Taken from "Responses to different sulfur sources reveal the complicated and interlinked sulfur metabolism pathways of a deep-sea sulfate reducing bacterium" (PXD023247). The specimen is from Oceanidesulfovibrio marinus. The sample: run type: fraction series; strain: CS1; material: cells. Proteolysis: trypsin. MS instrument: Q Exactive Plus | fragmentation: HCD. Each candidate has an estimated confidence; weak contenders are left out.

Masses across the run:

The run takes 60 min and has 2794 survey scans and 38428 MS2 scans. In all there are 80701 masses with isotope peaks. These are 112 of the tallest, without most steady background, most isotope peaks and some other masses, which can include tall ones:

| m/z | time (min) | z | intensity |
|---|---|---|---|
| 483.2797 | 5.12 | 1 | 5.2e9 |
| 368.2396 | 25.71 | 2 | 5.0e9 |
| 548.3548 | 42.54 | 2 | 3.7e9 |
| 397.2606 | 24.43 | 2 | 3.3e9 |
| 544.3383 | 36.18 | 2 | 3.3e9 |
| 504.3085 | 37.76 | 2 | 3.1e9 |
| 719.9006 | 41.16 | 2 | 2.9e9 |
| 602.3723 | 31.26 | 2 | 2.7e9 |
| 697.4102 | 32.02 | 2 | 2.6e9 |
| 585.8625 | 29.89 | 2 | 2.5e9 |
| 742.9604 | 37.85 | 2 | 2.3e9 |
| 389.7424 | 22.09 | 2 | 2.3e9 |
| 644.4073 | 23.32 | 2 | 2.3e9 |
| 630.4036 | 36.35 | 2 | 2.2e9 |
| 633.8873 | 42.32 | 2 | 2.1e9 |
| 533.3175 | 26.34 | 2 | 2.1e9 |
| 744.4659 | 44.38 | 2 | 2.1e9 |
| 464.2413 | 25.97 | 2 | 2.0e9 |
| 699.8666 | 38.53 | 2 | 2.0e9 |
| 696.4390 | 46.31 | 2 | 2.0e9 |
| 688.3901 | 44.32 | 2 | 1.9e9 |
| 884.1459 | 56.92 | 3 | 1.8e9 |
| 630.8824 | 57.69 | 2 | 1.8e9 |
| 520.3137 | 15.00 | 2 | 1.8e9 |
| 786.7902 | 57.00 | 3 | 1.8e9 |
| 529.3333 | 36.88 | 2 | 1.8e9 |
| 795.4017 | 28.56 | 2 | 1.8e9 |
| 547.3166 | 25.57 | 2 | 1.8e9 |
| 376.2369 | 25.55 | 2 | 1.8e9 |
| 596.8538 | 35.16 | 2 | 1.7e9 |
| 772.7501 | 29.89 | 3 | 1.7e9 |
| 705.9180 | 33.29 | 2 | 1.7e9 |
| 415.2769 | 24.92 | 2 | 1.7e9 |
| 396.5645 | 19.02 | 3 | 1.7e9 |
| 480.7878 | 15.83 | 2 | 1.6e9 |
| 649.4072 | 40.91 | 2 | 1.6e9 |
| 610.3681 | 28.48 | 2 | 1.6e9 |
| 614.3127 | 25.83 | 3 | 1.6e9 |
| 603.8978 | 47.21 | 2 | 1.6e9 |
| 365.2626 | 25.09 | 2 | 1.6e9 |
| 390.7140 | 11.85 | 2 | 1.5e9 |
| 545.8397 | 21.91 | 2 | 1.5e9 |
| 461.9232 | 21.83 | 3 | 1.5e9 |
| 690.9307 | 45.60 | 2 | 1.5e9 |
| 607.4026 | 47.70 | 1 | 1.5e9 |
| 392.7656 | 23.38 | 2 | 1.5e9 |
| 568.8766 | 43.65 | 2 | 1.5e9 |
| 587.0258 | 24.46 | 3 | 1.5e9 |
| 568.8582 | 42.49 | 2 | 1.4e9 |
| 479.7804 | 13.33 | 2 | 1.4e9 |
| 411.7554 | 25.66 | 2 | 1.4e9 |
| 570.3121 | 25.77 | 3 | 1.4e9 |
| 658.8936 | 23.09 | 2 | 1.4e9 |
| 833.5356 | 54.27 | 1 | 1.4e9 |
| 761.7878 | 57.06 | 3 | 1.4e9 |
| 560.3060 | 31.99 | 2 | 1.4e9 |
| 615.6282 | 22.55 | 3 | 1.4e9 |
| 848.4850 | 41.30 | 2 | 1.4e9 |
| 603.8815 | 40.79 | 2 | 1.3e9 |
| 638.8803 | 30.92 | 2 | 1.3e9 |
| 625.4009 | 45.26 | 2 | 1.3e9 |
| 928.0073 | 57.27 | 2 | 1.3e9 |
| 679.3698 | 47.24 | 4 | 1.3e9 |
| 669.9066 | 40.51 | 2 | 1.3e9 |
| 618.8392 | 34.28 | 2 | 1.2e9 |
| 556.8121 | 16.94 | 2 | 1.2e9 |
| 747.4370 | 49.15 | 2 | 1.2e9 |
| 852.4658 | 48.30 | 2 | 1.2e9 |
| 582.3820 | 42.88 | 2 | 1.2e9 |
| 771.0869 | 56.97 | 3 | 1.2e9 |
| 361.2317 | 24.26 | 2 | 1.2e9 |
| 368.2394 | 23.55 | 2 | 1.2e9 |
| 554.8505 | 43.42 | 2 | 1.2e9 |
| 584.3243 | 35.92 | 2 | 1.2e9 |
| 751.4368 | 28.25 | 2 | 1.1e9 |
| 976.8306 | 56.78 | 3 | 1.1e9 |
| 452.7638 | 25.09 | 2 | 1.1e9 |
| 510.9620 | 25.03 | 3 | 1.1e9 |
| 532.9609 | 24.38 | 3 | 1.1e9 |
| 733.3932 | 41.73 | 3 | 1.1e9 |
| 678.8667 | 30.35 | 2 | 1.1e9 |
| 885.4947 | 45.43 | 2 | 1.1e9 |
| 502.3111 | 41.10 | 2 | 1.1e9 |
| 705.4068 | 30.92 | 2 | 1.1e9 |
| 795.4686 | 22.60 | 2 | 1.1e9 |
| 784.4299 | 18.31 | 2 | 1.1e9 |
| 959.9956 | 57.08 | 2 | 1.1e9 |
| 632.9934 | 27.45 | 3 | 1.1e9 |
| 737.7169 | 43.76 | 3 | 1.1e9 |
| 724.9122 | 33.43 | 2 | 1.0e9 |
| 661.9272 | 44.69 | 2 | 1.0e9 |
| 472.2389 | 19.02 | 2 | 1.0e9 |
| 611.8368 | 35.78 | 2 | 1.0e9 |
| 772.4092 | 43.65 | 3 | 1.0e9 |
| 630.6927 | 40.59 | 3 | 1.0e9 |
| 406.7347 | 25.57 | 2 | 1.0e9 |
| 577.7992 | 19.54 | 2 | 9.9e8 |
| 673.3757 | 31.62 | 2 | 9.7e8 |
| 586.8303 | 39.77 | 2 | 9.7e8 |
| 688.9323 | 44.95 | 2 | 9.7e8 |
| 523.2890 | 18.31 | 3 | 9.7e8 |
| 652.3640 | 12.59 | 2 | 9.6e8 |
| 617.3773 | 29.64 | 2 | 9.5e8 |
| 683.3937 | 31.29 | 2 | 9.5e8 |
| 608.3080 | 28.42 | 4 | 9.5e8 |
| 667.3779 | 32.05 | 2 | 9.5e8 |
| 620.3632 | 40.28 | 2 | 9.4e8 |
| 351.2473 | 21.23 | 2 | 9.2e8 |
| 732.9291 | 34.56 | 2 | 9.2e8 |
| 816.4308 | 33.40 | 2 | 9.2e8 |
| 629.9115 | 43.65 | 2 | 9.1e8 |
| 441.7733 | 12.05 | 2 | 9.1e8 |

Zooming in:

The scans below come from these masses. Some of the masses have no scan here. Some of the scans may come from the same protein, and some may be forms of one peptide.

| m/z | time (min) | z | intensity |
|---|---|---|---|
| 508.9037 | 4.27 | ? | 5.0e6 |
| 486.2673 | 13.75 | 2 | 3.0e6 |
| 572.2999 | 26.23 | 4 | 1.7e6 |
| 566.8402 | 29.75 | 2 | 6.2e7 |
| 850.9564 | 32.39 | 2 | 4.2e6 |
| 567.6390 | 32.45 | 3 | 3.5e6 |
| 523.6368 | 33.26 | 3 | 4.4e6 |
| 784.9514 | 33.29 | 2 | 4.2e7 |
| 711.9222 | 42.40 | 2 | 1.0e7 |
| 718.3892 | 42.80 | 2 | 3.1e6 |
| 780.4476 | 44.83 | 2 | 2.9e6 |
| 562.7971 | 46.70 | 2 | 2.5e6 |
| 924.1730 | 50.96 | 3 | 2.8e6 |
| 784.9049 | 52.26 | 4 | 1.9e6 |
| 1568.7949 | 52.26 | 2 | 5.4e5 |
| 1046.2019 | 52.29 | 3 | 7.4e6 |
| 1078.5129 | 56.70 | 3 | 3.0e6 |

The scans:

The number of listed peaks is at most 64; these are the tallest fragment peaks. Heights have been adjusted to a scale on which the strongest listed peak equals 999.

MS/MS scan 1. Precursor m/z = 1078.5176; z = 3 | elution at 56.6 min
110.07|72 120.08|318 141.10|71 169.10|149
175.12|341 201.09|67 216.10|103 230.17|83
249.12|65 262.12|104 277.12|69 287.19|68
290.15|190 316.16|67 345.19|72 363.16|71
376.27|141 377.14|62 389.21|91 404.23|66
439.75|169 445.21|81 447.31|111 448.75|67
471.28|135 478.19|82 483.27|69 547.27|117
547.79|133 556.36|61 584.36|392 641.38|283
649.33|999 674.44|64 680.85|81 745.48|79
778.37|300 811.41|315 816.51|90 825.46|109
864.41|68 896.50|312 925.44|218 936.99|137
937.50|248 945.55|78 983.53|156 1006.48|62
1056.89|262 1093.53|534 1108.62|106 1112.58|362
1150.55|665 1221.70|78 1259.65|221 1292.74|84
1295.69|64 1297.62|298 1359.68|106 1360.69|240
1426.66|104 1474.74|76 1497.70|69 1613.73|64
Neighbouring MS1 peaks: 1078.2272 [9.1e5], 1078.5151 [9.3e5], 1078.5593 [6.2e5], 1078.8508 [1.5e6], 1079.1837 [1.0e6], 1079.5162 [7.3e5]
Peptide call: [TMT6plex]-GPSLGPSASEFTNFDAEFGPAFEPYVDR
Estimated confidence: almost certain
Also possible: none found
Source protein: Laccase domain-containing protein (E8L03_16385, A0ABX6NID2)
Fragment annotation:
| m/z | ion |
|---|---|
| 175.12 | y1 |
| 290.15 | y2 |
| 389.21 | y3 |
| 649.33 | y5 |
| 778.37 | y6 |
| 925.44 | y7 |
| 1093.53 | y9 |
| 547.27 | y9^2 |
| 1150.55 | y10 |
| 1297.62 | y11 |
| 1426.66 | y12 |
| 1497.70 | y13 |
| 287.19 | b1 |
| 471.28 | b3 |
| 584.36 | b4 |
| 641.38 | b5 |
| 825.46 | b7 |
| 896.50 | b8 |
| 983.53 | b9 |
| 1112.58 | b10 |
| 1259.65 | b11 |
| 1360.69 | b12 |
| 1474.74 | b13 |
| 316.16 | y5-18^2 |
| 556.36 | a4 |
| 141.10 | internal PA-28 |
| 169.10 | internal PA |
| 201.09 | internal AE |
| 216.10 | internal TN |
| 249.12 | internal FT |
| 262.12 | internal NF |
| 277.12 | internal EF |
| 363.16 | internal FTN |
| 377.14 | internal NFD |
| 445.21 | internal PAFE |
| 478.19 | internal TNFD |
| 120.08 | F immonium |
| 230.17 | whole tag |

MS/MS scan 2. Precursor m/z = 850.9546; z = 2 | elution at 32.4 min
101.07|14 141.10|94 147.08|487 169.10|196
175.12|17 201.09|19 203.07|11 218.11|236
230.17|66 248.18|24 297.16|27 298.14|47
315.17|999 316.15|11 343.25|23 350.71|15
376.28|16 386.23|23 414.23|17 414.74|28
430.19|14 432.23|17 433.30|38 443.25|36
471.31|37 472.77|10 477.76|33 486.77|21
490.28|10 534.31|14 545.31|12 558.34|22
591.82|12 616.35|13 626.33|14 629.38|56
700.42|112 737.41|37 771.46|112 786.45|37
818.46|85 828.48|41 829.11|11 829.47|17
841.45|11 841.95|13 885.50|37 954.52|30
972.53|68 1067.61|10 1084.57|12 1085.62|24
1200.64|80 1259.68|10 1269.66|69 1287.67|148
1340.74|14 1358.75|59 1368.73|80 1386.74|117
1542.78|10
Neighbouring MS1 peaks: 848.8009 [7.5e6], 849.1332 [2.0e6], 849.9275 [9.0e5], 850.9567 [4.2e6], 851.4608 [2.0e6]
Peptide call: [TMT6plex]-LQSAAAGGSLDSVPAQ
Estimated confidence: almost certain
Also possible: none found
Source protein: SWIM-type domain-containing protein (E8L03_17880, A0ABX6NM20)
Fragment annotation:
| m/z | ion |
|---|---|
| 147.08 | y1 |
| 218.11 | y2 |
| 315.17 | y3 |
| 414.23 | y4 |
| 343.25 | b1 |
| 471.31 | b2 |
| 558.34 | b3 |
| 629.38 | b4 |
| 700.42 | b5 |
| 771.46 | b6 |
| 828.48 | b7 |
| 885.50 | b8 |
| 972.53 | b9 |
| 1085.62 | b10 |
| 1200.64 | b11 |
| 1287.67 | b12 |
| 1386.74 | b13 |
| 201.09 | y2-17 |
| 297.16 | y3-18 |
| 298.14 | y3-17 |
| 954.52 | b9-18 |
| 1067.61 | b10-18 |
| 1269.66 | b12-18 |
| 1368.73 | b13-18 |
| 1259.68 | a12 |
| 1358.75 | a13 |
| 841.95 | precursor-18^2 |
| 141.10 | internal PA-28 |
| 169.10 | internal PA |
| 203.07 | internal DS |
| 316.15 | internal SLD |
| 101.07 | Q immonium |
| 230.17 | whole tag |

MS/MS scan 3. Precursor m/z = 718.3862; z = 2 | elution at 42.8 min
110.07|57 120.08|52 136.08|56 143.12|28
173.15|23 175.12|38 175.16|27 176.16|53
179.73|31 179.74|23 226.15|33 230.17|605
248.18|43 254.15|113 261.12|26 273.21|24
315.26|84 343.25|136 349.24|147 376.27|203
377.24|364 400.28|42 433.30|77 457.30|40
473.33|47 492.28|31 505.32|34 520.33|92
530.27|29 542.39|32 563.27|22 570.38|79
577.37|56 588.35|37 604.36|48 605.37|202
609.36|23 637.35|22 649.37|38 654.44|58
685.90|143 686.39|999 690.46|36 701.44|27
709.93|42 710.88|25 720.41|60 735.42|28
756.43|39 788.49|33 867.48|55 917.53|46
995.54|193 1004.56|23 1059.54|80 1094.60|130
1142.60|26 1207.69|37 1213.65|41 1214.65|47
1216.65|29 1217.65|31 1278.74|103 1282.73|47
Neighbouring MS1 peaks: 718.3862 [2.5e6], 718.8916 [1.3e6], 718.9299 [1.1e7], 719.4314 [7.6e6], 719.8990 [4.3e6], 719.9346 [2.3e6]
Peptide call: [TMT6plex]-FPYFM[Oxidation]EK[TMT6plex]
Estimated confidence: highly likely
Also possible: none found
Source protein: GTP cyclohydrolase FolE2 (folE2, A0A6P1ZII9)
Fragment annotation:
| m/z | ion |
|---|---|
| 376.27 | y1 |
| 505.32 | y2 |
| 1059.54 | y6 |
| 530.27 | y6^2 |
| 377.24 | b1 |
| 637.35 | b3 |
| 588.35 | y3-64 |
| 735.42 | y4-64 |
| 995.54 | y6-64 |
| 349.24 | a1 |
| 609.36 | a3 |
| 686.39 | precursor-64^2 |
| 120.08 | F immonium |
| 136.08 | Y immonium |
| 230.17 | whole tag |
Likely also present: [TMT6plex]-IGGLFAESGK[TMT6plex] [z=2] - b2 400.28, y2 433.30, b3 457.30, y3 520.33, b4 570.38, y4 649.37, y5 720.41, b6 788.49, y6 867.48, b7 917.53, b8 1004.56, y9 1094.60

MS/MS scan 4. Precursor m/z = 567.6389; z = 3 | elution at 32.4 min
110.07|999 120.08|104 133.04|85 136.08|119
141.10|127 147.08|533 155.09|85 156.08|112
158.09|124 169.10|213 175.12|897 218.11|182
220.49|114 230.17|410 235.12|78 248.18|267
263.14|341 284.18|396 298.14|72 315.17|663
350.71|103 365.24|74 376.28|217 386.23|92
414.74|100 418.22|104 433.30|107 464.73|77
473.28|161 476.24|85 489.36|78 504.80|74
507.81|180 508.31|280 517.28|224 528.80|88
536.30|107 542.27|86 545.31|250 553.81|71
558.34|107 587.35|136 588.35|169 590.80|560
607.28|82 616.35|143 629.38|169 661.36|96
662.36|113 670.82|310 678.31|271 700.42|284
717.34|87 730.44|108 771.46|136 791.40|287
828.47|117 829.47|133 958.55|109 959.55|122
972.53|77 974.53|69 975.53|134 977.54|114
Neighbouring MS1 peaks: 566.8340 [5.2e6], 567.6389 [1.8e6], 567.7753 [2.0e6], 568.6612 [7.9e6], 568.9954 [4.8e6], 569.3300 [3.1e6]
Same neutral mass as scan 2, at another charge and at about the same time. Shared peaks include scan 2's b4, b5, b6, b9, y1, y2 and y3.
Peptide call: [TMT6plex]-LQSAAAGGSLDSVPAQ
Estimated confidence: almost certain
Also possible: none found
Source protein: SWIM-type domain-containing protein (E8L03_17880, A0ABX6NM20)
Fragment annotation:
| m/z | ion |
|---|---|
| 147.08 | y1 |
| 218.11 | y2 |
| 315.17 | y3 |
| 629.38 | b4 |
| 700.42 | b5 |
| 771.46 | b6 |
| 972.53 | b9 |
| 298.14 | y3-17 |
| 230.17 | whole tag |

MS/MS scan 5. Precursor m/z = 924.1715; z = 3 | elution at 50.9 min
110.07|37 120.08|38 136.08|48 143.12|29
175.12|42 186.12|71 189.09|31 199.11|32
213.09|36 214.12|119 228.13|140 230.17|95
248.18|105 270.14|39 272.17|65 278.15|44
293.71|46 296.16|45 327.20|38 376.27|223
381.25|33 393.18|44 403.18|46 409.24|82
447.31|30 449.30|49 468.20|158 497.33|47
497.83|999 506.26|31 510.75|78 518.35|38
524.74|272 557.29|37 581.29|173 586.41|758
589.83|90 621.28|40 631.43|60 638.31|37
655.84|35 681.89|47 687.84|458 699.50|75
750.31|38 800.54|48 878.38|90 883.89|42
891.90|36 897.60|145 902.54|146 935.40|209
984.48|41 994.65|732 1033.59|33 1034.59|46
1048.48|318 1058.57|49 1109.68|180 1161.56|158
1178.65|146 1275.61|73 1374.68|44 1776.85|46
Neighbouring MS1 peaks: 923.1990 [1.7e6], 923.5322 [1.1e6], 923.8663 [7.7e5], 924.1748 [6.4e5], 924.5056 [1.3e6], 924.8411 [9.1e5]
Peptide call: [TMT6plex]-EM[Oxidation]DEQGIINVSTVDPPTLPIK[TMT6plex]
Estimated confidence: almost certain
Also possible: none found
Source protein: Polysaccharide chain length determinant protein, PEP-CTERM locus subfamily (E8L03_01685, A0ABX6NAU2)
Fragment annotation:
| m/z | ion |
|---|---|
| 376.27 | y1 |
| 586.41 | y3 |
| 293.71 | y3^2 |
| 699.50 | y4 |
| 800.54 | y5 |
| 897.60 | y6 |
| 449.30 | y6^2 |
| 994.65 | y7 |
| 497.83 | y7^2 |
| 1109.68 | y8 |
| 621.28 | b3 |
| 750.31 | b4 |
| 878.38 | b5 |
| 935.40 | b6 |
| 1048.48 | b7 |
| 1161.56 | b8 |
| 1275.61 | b9 |
| 1374.68 | b10 |
| 1776.85 | b14 |
| 984.48 | b7-64 |
| 186.12 | internal NV-28 |
| 189.09 | internal ST |
| 199.11 | internal PT |
| 213.09 | internal DP |
| 214.12 | internal NV |
| 228.13 | internal IN |
| 278.15 | internal PPT-18 |
| 296.16 | internal PPT |
| 327.20 | internal INV |
| 403.18 | internal STVD |
| 409.24 | internal PPTL |
| 230.17 | whole tag |

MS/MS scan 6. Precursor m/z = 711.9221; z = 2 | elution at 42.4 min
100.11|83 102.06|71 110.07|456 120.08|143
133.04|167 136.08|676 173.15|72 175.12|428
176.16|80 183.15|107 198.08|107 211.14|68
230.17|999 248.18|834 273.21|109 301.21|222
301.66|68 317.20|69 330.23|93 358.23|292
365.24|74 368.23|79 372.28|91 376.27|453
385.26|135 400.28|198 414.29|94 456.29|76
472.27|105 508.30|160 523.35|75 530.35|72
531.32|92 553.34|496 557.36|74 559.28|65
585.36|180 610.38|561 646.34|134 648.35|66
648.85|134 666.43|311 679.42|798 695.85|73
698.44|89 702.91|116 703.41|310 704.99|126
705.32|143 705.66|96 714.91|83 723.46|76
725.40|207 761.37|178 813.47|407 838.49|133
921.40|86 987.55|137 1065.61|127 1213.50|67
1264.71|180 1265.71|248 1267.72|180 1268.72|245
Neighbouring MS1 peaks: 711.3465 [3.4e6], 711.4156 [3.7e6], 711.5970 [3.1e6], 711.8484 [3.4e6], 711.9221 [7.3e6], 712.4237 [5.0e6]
Peptide call: [TMT6plex]-QNLLDSFK[TMT6plex]
Estimated confidence: almost certain
Also possible: none found
Source protein: Uncharacterized protein (E8L03_15330, A0ABX6NHU9)
Fragment annotation:
| m/z | ion |
|---|---|
| 376.27 | y1 |
| 523.35 | y2 |
| 610.38 | y3 |
| 725.40 | y4 |
| 838.49 | y5 |
| 1065.61 | y7 |
| 358.23 | b1 |
| 472.27 | b2 |
| 585.36 | b3 |
| 698.44 | b4 |
| 813.47 | b5 |
| 330.23 | a1 |
| 557.36 | a3 |
| 702.91 | precursor-18^2 |
| 703.41 | precursor-17^2 |
| 120.08 | F immonium |
| 230.17 | whole tag |

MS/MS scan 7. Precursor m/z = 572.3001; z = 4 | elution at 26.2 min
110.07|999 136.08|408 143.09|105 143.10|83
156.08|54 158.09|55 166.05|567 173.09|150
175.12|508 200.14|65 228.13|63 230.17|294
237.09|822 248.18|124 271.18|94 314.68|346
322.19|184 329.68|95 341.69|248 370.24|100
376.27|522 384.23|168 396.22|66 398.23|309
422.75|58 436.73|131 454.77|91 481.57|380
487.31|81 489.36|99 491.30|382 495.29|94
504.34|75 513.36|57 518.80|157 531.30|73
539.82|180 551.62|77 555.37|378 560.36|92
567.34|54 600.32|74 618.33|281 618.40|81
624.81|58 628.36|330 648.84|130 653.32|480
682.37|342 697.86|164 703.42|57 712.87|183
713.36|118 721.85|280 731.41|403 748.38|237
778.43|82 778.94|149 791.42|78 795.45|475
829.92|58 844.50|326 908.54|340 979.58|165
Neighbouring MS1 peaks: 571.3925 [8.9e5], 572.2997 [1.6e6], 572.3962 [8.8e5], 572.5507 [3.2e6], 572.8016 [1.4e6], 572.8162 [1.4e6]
Peptide call: [TMT6plex]-TAESLLHGEEQAYHDK[TMT6plex]
Estimated confidence: almost certain
Also possible: none found
Source protein: Polysaccharide chain length determinant protein, PEP-CTERM locus subfamily (E8L03_01685, A0ABX6NAU2)
Fragment annotation:
| m/z | ion |
|---|---|
| 376.27 | y1 |
| 491.30 | y2 |
| 628.36 | y3 |
| 314.68 | y3^2 |
| 791.42 | y4 |
| 396.22 | y4^2 |
| 624.81 | y8^2 |
| 653.32 | y9^2 |
| 721.85 | y10^2 |
| 481.57 | y10^3 |
| 531.30 | b3 |
| 618.33 | b4 |
| 731.41 | b5 |
| 844.50 | b6 |
| 648.84 | b10^2 |
| 712.87 | b11^2 |
| 748.38 | b12^2 |
| 829.92 | b13^2 |
| 600.32 | b4-18 |
| 703.42 | a5 |
| 110.07 | H immonium |
| 136.08 | Y immonium |
| 230.17 | whole tag |

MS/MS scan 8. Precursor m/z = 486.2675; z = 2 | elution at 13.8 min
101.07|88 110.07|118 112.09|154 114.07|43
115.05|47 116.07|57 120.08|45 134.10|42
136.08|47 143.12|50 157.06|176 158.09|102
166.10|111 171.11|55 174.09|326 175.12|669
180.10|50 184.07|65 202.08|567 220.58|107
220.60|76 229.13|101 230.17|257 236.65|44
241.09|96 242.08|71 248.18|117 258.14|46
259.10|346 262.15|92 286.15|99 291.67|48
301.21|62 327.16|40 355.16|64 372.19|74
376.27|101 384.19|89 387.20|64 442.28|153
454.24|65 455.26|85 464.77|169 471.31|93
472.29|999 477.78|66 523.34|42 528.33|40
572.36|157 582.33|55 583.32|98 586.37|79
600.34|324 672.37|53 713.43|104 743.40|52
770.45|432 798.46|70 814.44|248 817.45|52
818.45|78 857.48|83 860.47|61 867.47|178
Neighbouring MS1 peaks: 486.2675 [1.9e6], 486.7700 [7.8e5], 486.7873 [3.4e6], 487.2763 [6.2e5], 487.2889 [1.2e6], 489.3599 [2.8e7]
Peptide call: NSGLQPLSR
Estimated confidence: almost certain
Also possible: none found
Source protein: Thioredoxin reductase (DQK91_04785, A0A6P1ZNS9)
Fragment annotation:
| m/z | ion |
|---|---|
| 175.12 | y1 |
| 262.15 | y2 |
| 472.29 | y4 |
| 236.65 | y4^2 |
| 600.34 | y5 |
| 713.43 | y6 |
| 770.45 | y7 |
| 857.48 | y8 |
| 202.08 | b2 |
| 259.10 | b3 |
| 372.19 | b4 |
| 158.09 | y1-17 |
| 455.26 | y4-17 |
| 582.33 | y5-18 |
| 583.32 | y5-17 |
| 291.67 | y5-18^2 |
| 184.07 | b2-18 |
| 241.09 | b3-18 |
| 242.08 | b3-17 |
| 355.16 | b4-17 |
| 174.09 | a2 |
| 143.12 | internal GL-28 |
| 171.11 | internal GL |
| 258.14 | internal SGL |
| 101.07 | Q immonium |
| 112.09 | R-17 immonium |

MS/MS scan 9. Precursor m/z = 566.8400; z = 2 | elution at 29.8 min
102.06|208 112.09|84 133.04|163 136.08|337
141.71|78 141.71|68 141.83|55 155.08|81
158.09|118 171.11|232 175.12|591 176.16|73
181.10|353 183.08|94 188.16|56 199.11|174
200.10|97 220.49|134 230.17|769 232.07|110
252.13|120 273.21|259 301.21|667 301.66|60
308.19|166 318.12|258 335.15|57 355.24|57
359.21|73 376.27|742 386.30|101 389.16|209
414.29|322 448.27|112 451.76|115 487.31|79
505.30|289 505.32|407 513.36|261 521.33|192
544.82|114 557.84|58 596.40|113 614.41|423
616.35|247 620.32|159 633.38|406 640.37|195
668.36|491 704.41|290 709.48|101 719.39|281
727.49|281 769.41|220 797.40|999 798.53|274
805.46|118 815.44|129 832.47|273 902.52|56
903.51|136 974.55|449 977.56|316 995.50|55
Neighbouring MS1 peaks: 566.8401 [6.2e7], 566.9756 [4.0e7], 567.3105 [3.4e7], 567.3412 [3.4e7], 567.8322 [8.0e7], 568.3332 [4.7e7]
Peptide call: [TMT6plex]-AIVTIAC[Carbamidomethyl]R
Estimated confidence: almost certain
Also possible: none found
Source protein: GTP cyclohydrolase FolE2 (folE2, A0A6P1ZII9)
Fragment annotation:
| m/z | ion |
|---|---|
| 175.12 | y1 |
| 335.15 | y2 |
| 620.32 | y5 |
| 719.39 | y6 |
| 832.47 | y7 |
| 301.21 | b1 |
| 414.29 | b2 |
| 513.36 | b3 |
| 614.41 | b4 |
| 727.49 | b5 |
| 798.53 | b6 |
| 158.09 | y1-17 |
| 318.12 | y2-17 |
| 389.16 | y3-17 |
| 815.44 | y7-17 |
| 596.40 | b4-18 |
| 709.48 | b5-18 |
| 273.21 | a1 |
| 386.30 | a2 |
| 557.84 | precursor-18^2 |
| 112.09 | R-17 immonium |
| 133.04 | C(cam) immonium |
| 230.17 | whole tag |

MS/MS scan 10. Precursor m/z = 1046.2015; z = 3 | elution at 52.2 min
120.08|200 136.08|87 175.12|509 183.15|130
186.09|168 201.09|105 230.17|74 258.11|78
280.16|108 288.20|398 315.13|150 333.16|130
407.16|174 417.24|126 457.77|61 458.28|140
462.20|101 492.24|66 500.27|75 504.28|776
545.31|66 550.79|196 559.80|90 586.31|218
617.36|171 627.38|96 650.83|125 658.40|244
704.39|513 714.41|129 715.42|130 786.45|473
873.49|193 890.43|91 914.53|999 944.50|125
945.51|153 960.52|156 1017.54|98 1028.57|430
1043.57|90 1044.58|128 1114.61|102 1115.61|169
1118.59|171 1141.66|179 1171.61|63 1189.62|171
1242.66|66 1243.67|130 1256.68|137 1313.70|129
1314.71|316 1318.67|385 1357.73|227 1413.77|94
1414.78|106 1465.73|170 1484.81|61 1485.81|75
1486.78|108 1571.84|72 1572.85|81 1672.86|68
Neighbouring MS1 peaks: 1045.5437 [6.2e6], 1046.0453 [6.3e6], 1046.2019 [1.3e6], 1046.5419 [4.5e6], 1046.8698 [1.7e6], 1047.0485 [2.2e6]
Peptide call: [TMT6plex]-LDSLQSSGTAEFGQETDLNPISISEIR
Estimated confidence: almost certain
Also possible: none found
Source protein: Polysaccharide chain length determinant protein, PEP-CTERM locus subfamily (E8L03_01685, A0ABX6NAU2)
Fragment annotation:
| m/z | ion |
|---|---|
| 175.12 | y1 |
| 288.20 | y2 |
| 417.24 | y3 |
| 504.28 | y4 |
| 617.36 | y5 |
| 704.39 | y6 |
| 914.53 | y8 |
| 457.77 | y8^2 |
| 1028.57 | y9 |
| 1141.66 | y10 |
| 1256.68 | y11 |
| 1357.73 | y12 |
| 1486.78 | y13 |
| 458.28 | b2 |
| 545.31 | b3 |
| 658.40 | b4 |
| 786.45 | b5 |
| 873.49 | b6 |
| 960.52 | b7 |
| 1017.54 | b8 |
| 1118.59 | b9 |
| 1189.62 | b10 |
| 1318.67 | b11 |
| 1465.73 | b12 |
| 1171.61 | b10-18 |
| 186.09 | internal GQ |
| 201.09 | internal AE |
| 258.11 | internal QE |
| 315.13 | internal GQE |
| 333.16 | internal FGQ |
| 462.20 | internal EFGQ |
| 120.08 | F immonium |
| 230.17 | whole tag |

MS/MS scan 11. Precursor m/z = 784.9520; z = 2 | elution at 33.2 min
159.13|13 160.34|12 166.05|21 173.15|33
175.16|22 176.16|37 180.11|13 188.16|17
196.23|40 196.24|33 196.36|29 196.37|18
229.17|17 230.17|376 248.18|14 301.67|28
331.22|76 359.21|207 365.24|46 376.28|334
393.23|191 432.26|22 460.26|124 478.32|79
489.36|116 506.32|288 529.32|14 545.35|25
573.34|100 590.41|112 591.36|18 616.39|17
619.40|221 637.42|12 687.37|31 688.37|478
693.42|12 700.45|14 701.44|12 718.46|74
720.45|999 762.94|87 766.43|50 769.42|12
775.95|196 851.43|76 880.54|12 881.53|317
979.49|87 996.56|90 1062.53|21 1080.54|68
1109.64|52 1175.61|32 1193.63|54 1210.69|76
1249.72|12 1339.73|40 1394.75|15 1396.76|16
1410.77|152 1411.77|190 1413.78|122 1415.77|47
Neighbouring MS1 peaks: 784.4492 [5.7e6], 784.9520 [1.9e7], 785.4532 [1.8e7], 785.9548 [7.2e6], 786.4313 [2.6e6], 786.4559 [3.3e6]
Peptide call: [TMT6plex]-ETLDYQTLK[TMT6plex]
Estimated confidence: almost certain
Also possible: none found
Source protein: GTP cyclohydrolase FolE2 (folE2, A0A6P1ZII9)
Fragment annotation:
| m/z | ion |
|---|---|
| 376.28 | y1 |
| 489.36 | y2 |
| 590.41 | y3 |
| 718.46 | y4 |
| 881.53 | y5 |
| 996.56 | y6 |
| 1109.64 | y7 |
| 1210.69 | y8 |
| 359.21 | b1 |
| 460.26 | b2 |
| 573.34 | b3 |
| 688.37 | b4 |
| 851.43 | b5 |
| 979.49 | b6 |
| 1080.54 | b7 |
| 1193.63 | b8 |
| 700.45 | y4-18 |
| 701.44 | y4-17 |
| 1062.53 | b7-18 |
| 1175.61 | b8-18 |
| 331.22 | a1 |
| 432.26 | a2 |
| 545.35 | a3 |
| 775.95 | precursor-18^2 |
| 230.17 | whole tag |

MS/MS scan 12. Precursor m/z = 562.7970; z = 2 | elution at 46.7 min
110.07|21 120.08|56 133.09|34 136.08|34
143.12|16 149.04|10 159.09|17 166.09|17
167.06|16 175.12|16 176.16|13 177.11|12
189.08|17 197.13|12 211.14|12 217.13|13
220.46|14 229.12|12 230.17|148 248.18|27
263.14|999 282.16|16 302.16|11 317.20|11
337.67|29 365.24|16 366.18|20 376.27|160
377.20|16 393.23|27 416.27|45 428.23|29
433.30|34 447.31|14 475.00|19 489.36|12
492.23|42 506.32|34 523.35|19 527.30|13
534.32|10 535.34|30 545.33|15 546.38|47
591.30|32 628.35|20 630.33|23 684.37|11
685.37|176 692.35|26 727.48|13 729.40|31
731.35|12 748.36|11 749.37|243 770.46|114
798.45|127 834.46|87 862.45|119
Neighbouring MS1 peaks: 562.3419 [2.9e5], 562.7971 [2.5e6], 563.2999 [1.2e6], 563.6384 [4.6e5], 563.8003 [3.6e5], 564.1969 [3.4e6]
Peptide call: [TMT6plex]-M[Oxidation]DVTGIPF
Estimated confidence: almost certain
Also possible: none found
Source protein: Laccase domain-containing protein (E8L03_16385, A0ABX6NID2)
Fragment annotation:
| m/z | ion |
|---|---|
| 166.09 | y1 |
| 263.14 | y2 |
| 377.20 | b1 |
| 492.23 | b2 |
| 591.30 | b3 |
| 692.35 | b4 |
| 749.37 | b5 |
| 862.45 | b6 |
| 428.23 | b2-64 |
| 527.30 | b3-64 |
| 628.35 | b4-64 |
| 685.37 | b5-64 |
| 731.35 | b5-18 |
| 798.45 | b6-64 |
| 834.46 | a6 |
| 211.14 | internal IP |
| 120.08 | F immonium |
| 230.17 | whole tag |

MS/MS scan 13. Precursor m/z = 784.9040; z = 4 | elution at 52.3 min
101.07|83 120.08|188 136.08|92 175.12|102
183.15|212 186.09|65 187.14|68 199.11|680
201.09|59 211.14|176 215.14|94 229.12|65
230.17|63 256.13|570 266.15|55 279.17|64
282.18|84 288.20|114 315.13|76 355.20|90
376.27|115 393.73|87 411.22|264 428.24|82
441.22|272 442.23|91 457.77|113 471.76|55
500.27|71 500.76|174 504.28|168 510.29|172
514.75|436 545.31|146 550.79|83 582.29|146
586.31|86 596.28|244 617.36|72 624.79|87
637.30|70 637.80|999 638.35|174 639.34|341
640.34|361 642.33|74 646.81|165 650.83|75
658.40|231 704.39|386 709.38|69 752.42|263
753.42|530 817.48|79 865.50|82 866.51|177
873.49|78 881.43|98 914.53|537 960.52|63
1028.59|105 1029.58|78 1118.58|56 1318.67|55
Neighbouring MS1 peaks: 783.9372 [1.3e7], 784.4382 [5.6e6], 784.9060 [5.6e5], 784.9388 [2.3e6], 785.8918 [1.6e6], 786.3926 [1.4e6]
Same neutral mass as scan 10, in a different charge state and at about the same time. Shared peaks include scan 10's b11, y1, y2, y4, y5, y6, y8 and y8^2.
Peptide call: [TMT6plex]-LDSLQSSGTAEFGQETDLNPISISEIR
Estimated confidence: almost certain
Also possible: none found
Source protein: Polysaccharide chain length determinant protein, PEP-CTERM locus subfamily (E8L03_01685, A0ABX6NAU2)
Fragment annotation:
| m/z | ion |
|---|---|
| 175.12 | y1 |
| 288.20 | y2 |
| 504.28 | y4 |
| 617.36 | y5 |
| 704.39 | y6 |
| 817.48 | y7 |
| 914.53 | y8 |
| 457.77 | y8^2 |
| 545.31 | b3 |
| 658.40 | b4 |
| 873.49 | b6 |
| 960.52 | b7 |
| 1118.58 | b9 |
| 1318.67 | b11 |
| 315.13 | internal GQE |
| 101.07 | Q immonium |
| 120.08 | F immonium |
| 230.17 | whole tag |

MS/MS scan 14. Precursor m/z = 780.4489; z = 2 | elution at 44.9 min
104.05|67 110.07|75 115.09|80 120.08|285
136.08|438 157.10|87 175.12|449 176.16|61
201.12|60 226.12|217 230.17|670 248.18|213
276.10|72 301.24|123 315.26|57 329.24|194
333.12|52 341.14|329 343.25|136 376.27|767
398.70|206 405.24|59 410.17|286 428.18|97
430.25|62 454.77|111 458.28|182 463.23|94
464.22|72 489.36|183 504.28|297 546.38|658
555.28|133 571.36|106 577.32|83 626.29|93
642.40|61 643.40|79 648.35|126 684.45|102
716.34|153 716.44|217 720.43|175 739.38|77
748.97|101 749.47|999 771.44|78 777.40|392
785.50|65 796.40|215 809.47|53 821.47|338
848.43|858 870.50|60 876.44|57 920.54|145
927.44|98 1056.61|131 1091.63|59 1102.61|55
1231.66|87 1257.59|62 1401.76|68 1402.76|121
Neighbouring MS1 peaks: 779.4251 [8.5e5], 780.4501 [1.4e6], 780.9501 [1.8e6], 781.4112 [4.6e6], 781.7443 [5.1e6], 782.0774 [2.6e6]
Peptide call: [TMT6plex]-VELLTGVN[Deamidated]SIER
Estimated confidence: almost certain
Also possible: none found
Source protein: Polysaccharide chain length determinant protein, PEP-CTERM locus subfamily (E8L03_01685, A0ABX6NAU2)
Fragment annotation:
| m/z | ion |
|---|---|
| 175.12 | y1 |
| 504.28 | y4 |
| 876.44 | y8 |
| 1102.61 | y10 |
| 1231.66 | y11 |
| 329.24 | b1 |
| 458.28 | b2 |
| 571.36 | b3 |
| 684.45 | b4 |
| 785.50 | b5 |
| 1056.61 | b8 |
| 301.24 | a1 |
| 771.44 | precursor-18^2 |
| 230.17 | whole tag |

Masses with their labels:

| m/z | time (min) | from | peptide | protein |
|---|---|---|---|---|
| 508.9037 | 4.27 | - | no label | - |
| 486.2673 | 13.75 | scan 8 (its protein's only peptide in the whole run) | NSGLQPLSR | Thioredoxin reductase (A0A6P1ZNS9) (rests on one peptide) |
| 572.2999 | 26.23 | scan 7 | [TMT6plex]-TAESLLHGEEQAYHDK[TMT6plex] | Polysaccharide chain length determinant protein, PEP-CTERM locus subfamily (A0ABX6NAU2) |
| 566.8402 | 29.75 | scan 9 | [TMT6plex]-AIVTIAC[Carbamidomethyl]R | folE2 |
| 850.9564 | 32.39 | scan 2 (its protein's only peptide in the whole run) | [TMT6plex]-LQSAAAGGSLDSVPAQ | SWIM-type domain-containing protein (A0ABX6NM20) (rests on one peptide) |
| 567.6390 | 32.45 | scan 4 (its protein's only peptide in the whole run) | [TMT6plex]-LQSAAAGGSLDSVPAQ | SWIM-type domain-containing protein (A0ABX6NM20) (rests on one peptide) |
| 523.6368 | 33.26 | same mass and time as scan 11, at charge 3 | [TMT6plex]-ETLDYQTLK[TMT6plex] | folE2 |
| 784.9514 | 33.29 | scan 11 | [TMT6plex]-ETLDYQTLK[TMT6plex] | folE2 |
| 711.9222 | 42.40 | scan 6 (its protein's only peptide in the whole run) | [TMT6plex]-QNLLDSFK[TMT6plex] | Uncharacterized protein (A0ABX6NHU9) (rests on one peptide) |
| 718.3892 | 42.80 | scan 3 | [TMT6plex]-FPYFM[Oxidation]EK[TMT6plex] | folE2 |
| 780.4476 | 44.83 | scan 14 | [TMT6plex]-VELLTGVN[Deamidated]SIER | Polysaccharide chain length determinant protein, PEP-CTERM locus subfamily (A0ABX6NAU2) |
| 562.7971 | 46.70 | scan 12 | [TMT6plex]-M[Oxidation]DVTGIPF | Laccase domain-containing protein (A0ABX6NID2) |
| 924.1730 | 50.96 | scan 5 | [TMT6plex]-EM[Oxidation]DEQGIINVSTVDPPTLPIK[TMT6plex] | Polysaccharide chain length determinant protein, PEP-CTERM locus subfamily (A0ABX6NAU2) |
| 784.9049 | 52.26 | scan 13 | [TMT6plex]-LDSLQSSGTAEFGQETDLNPISISEIR | Polysaccharide chain length determinant protein, PEP-CTERM locus subfamily (A0ABX6NAU2) |
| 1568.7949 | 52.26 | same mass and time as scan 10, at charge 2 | [TMT6plex]-LDSLQSSGTAEFGQETDLNPISISEIR | Polysaccharide chain length determinant protein, PEP-CTERM locus subfamily (A0ABX6NAU2) |
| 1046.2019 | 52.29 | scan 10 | [TMT6plex]-LDSLQSSGTAEFGQETDLNPISISEIR | Polysaccharide chain length determinant protein, PEP-CTERM locus subfamily (A0ABX6NAU2) |
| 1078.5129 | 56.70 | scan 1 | [TMT6plex]-GPSLGPSASEFTNFDAEFGPAFEPYVDR | Laccase domain-containing protein (A0ABX6NID2) |

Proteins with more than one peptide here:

- Scans 1 and 12: 2 peptides of Laccase domain-containing protein (E8L03_16385, A0ABX6NID2). These scans cover residues 1-8 and 163-190 of its 248 residues.
- Scans 3, 9 and 11: 3 peptides of GTP cyclohydrolase FolE2 (folE2, A0A6P1ZII9). These scans cover residues 70-78, 99-105 and 164-171 of its 261 residues.
- Scans 5, 7, 10, 13 and 14: 4 peptides of Polysaccharide chain length determinant protein, PEP-CTERM locus subfamily (E8L03_01685, A0ABX6NAU2). These scans cover residues 86-97, 259-285, 318-333 and 402-422 of its 494 residues.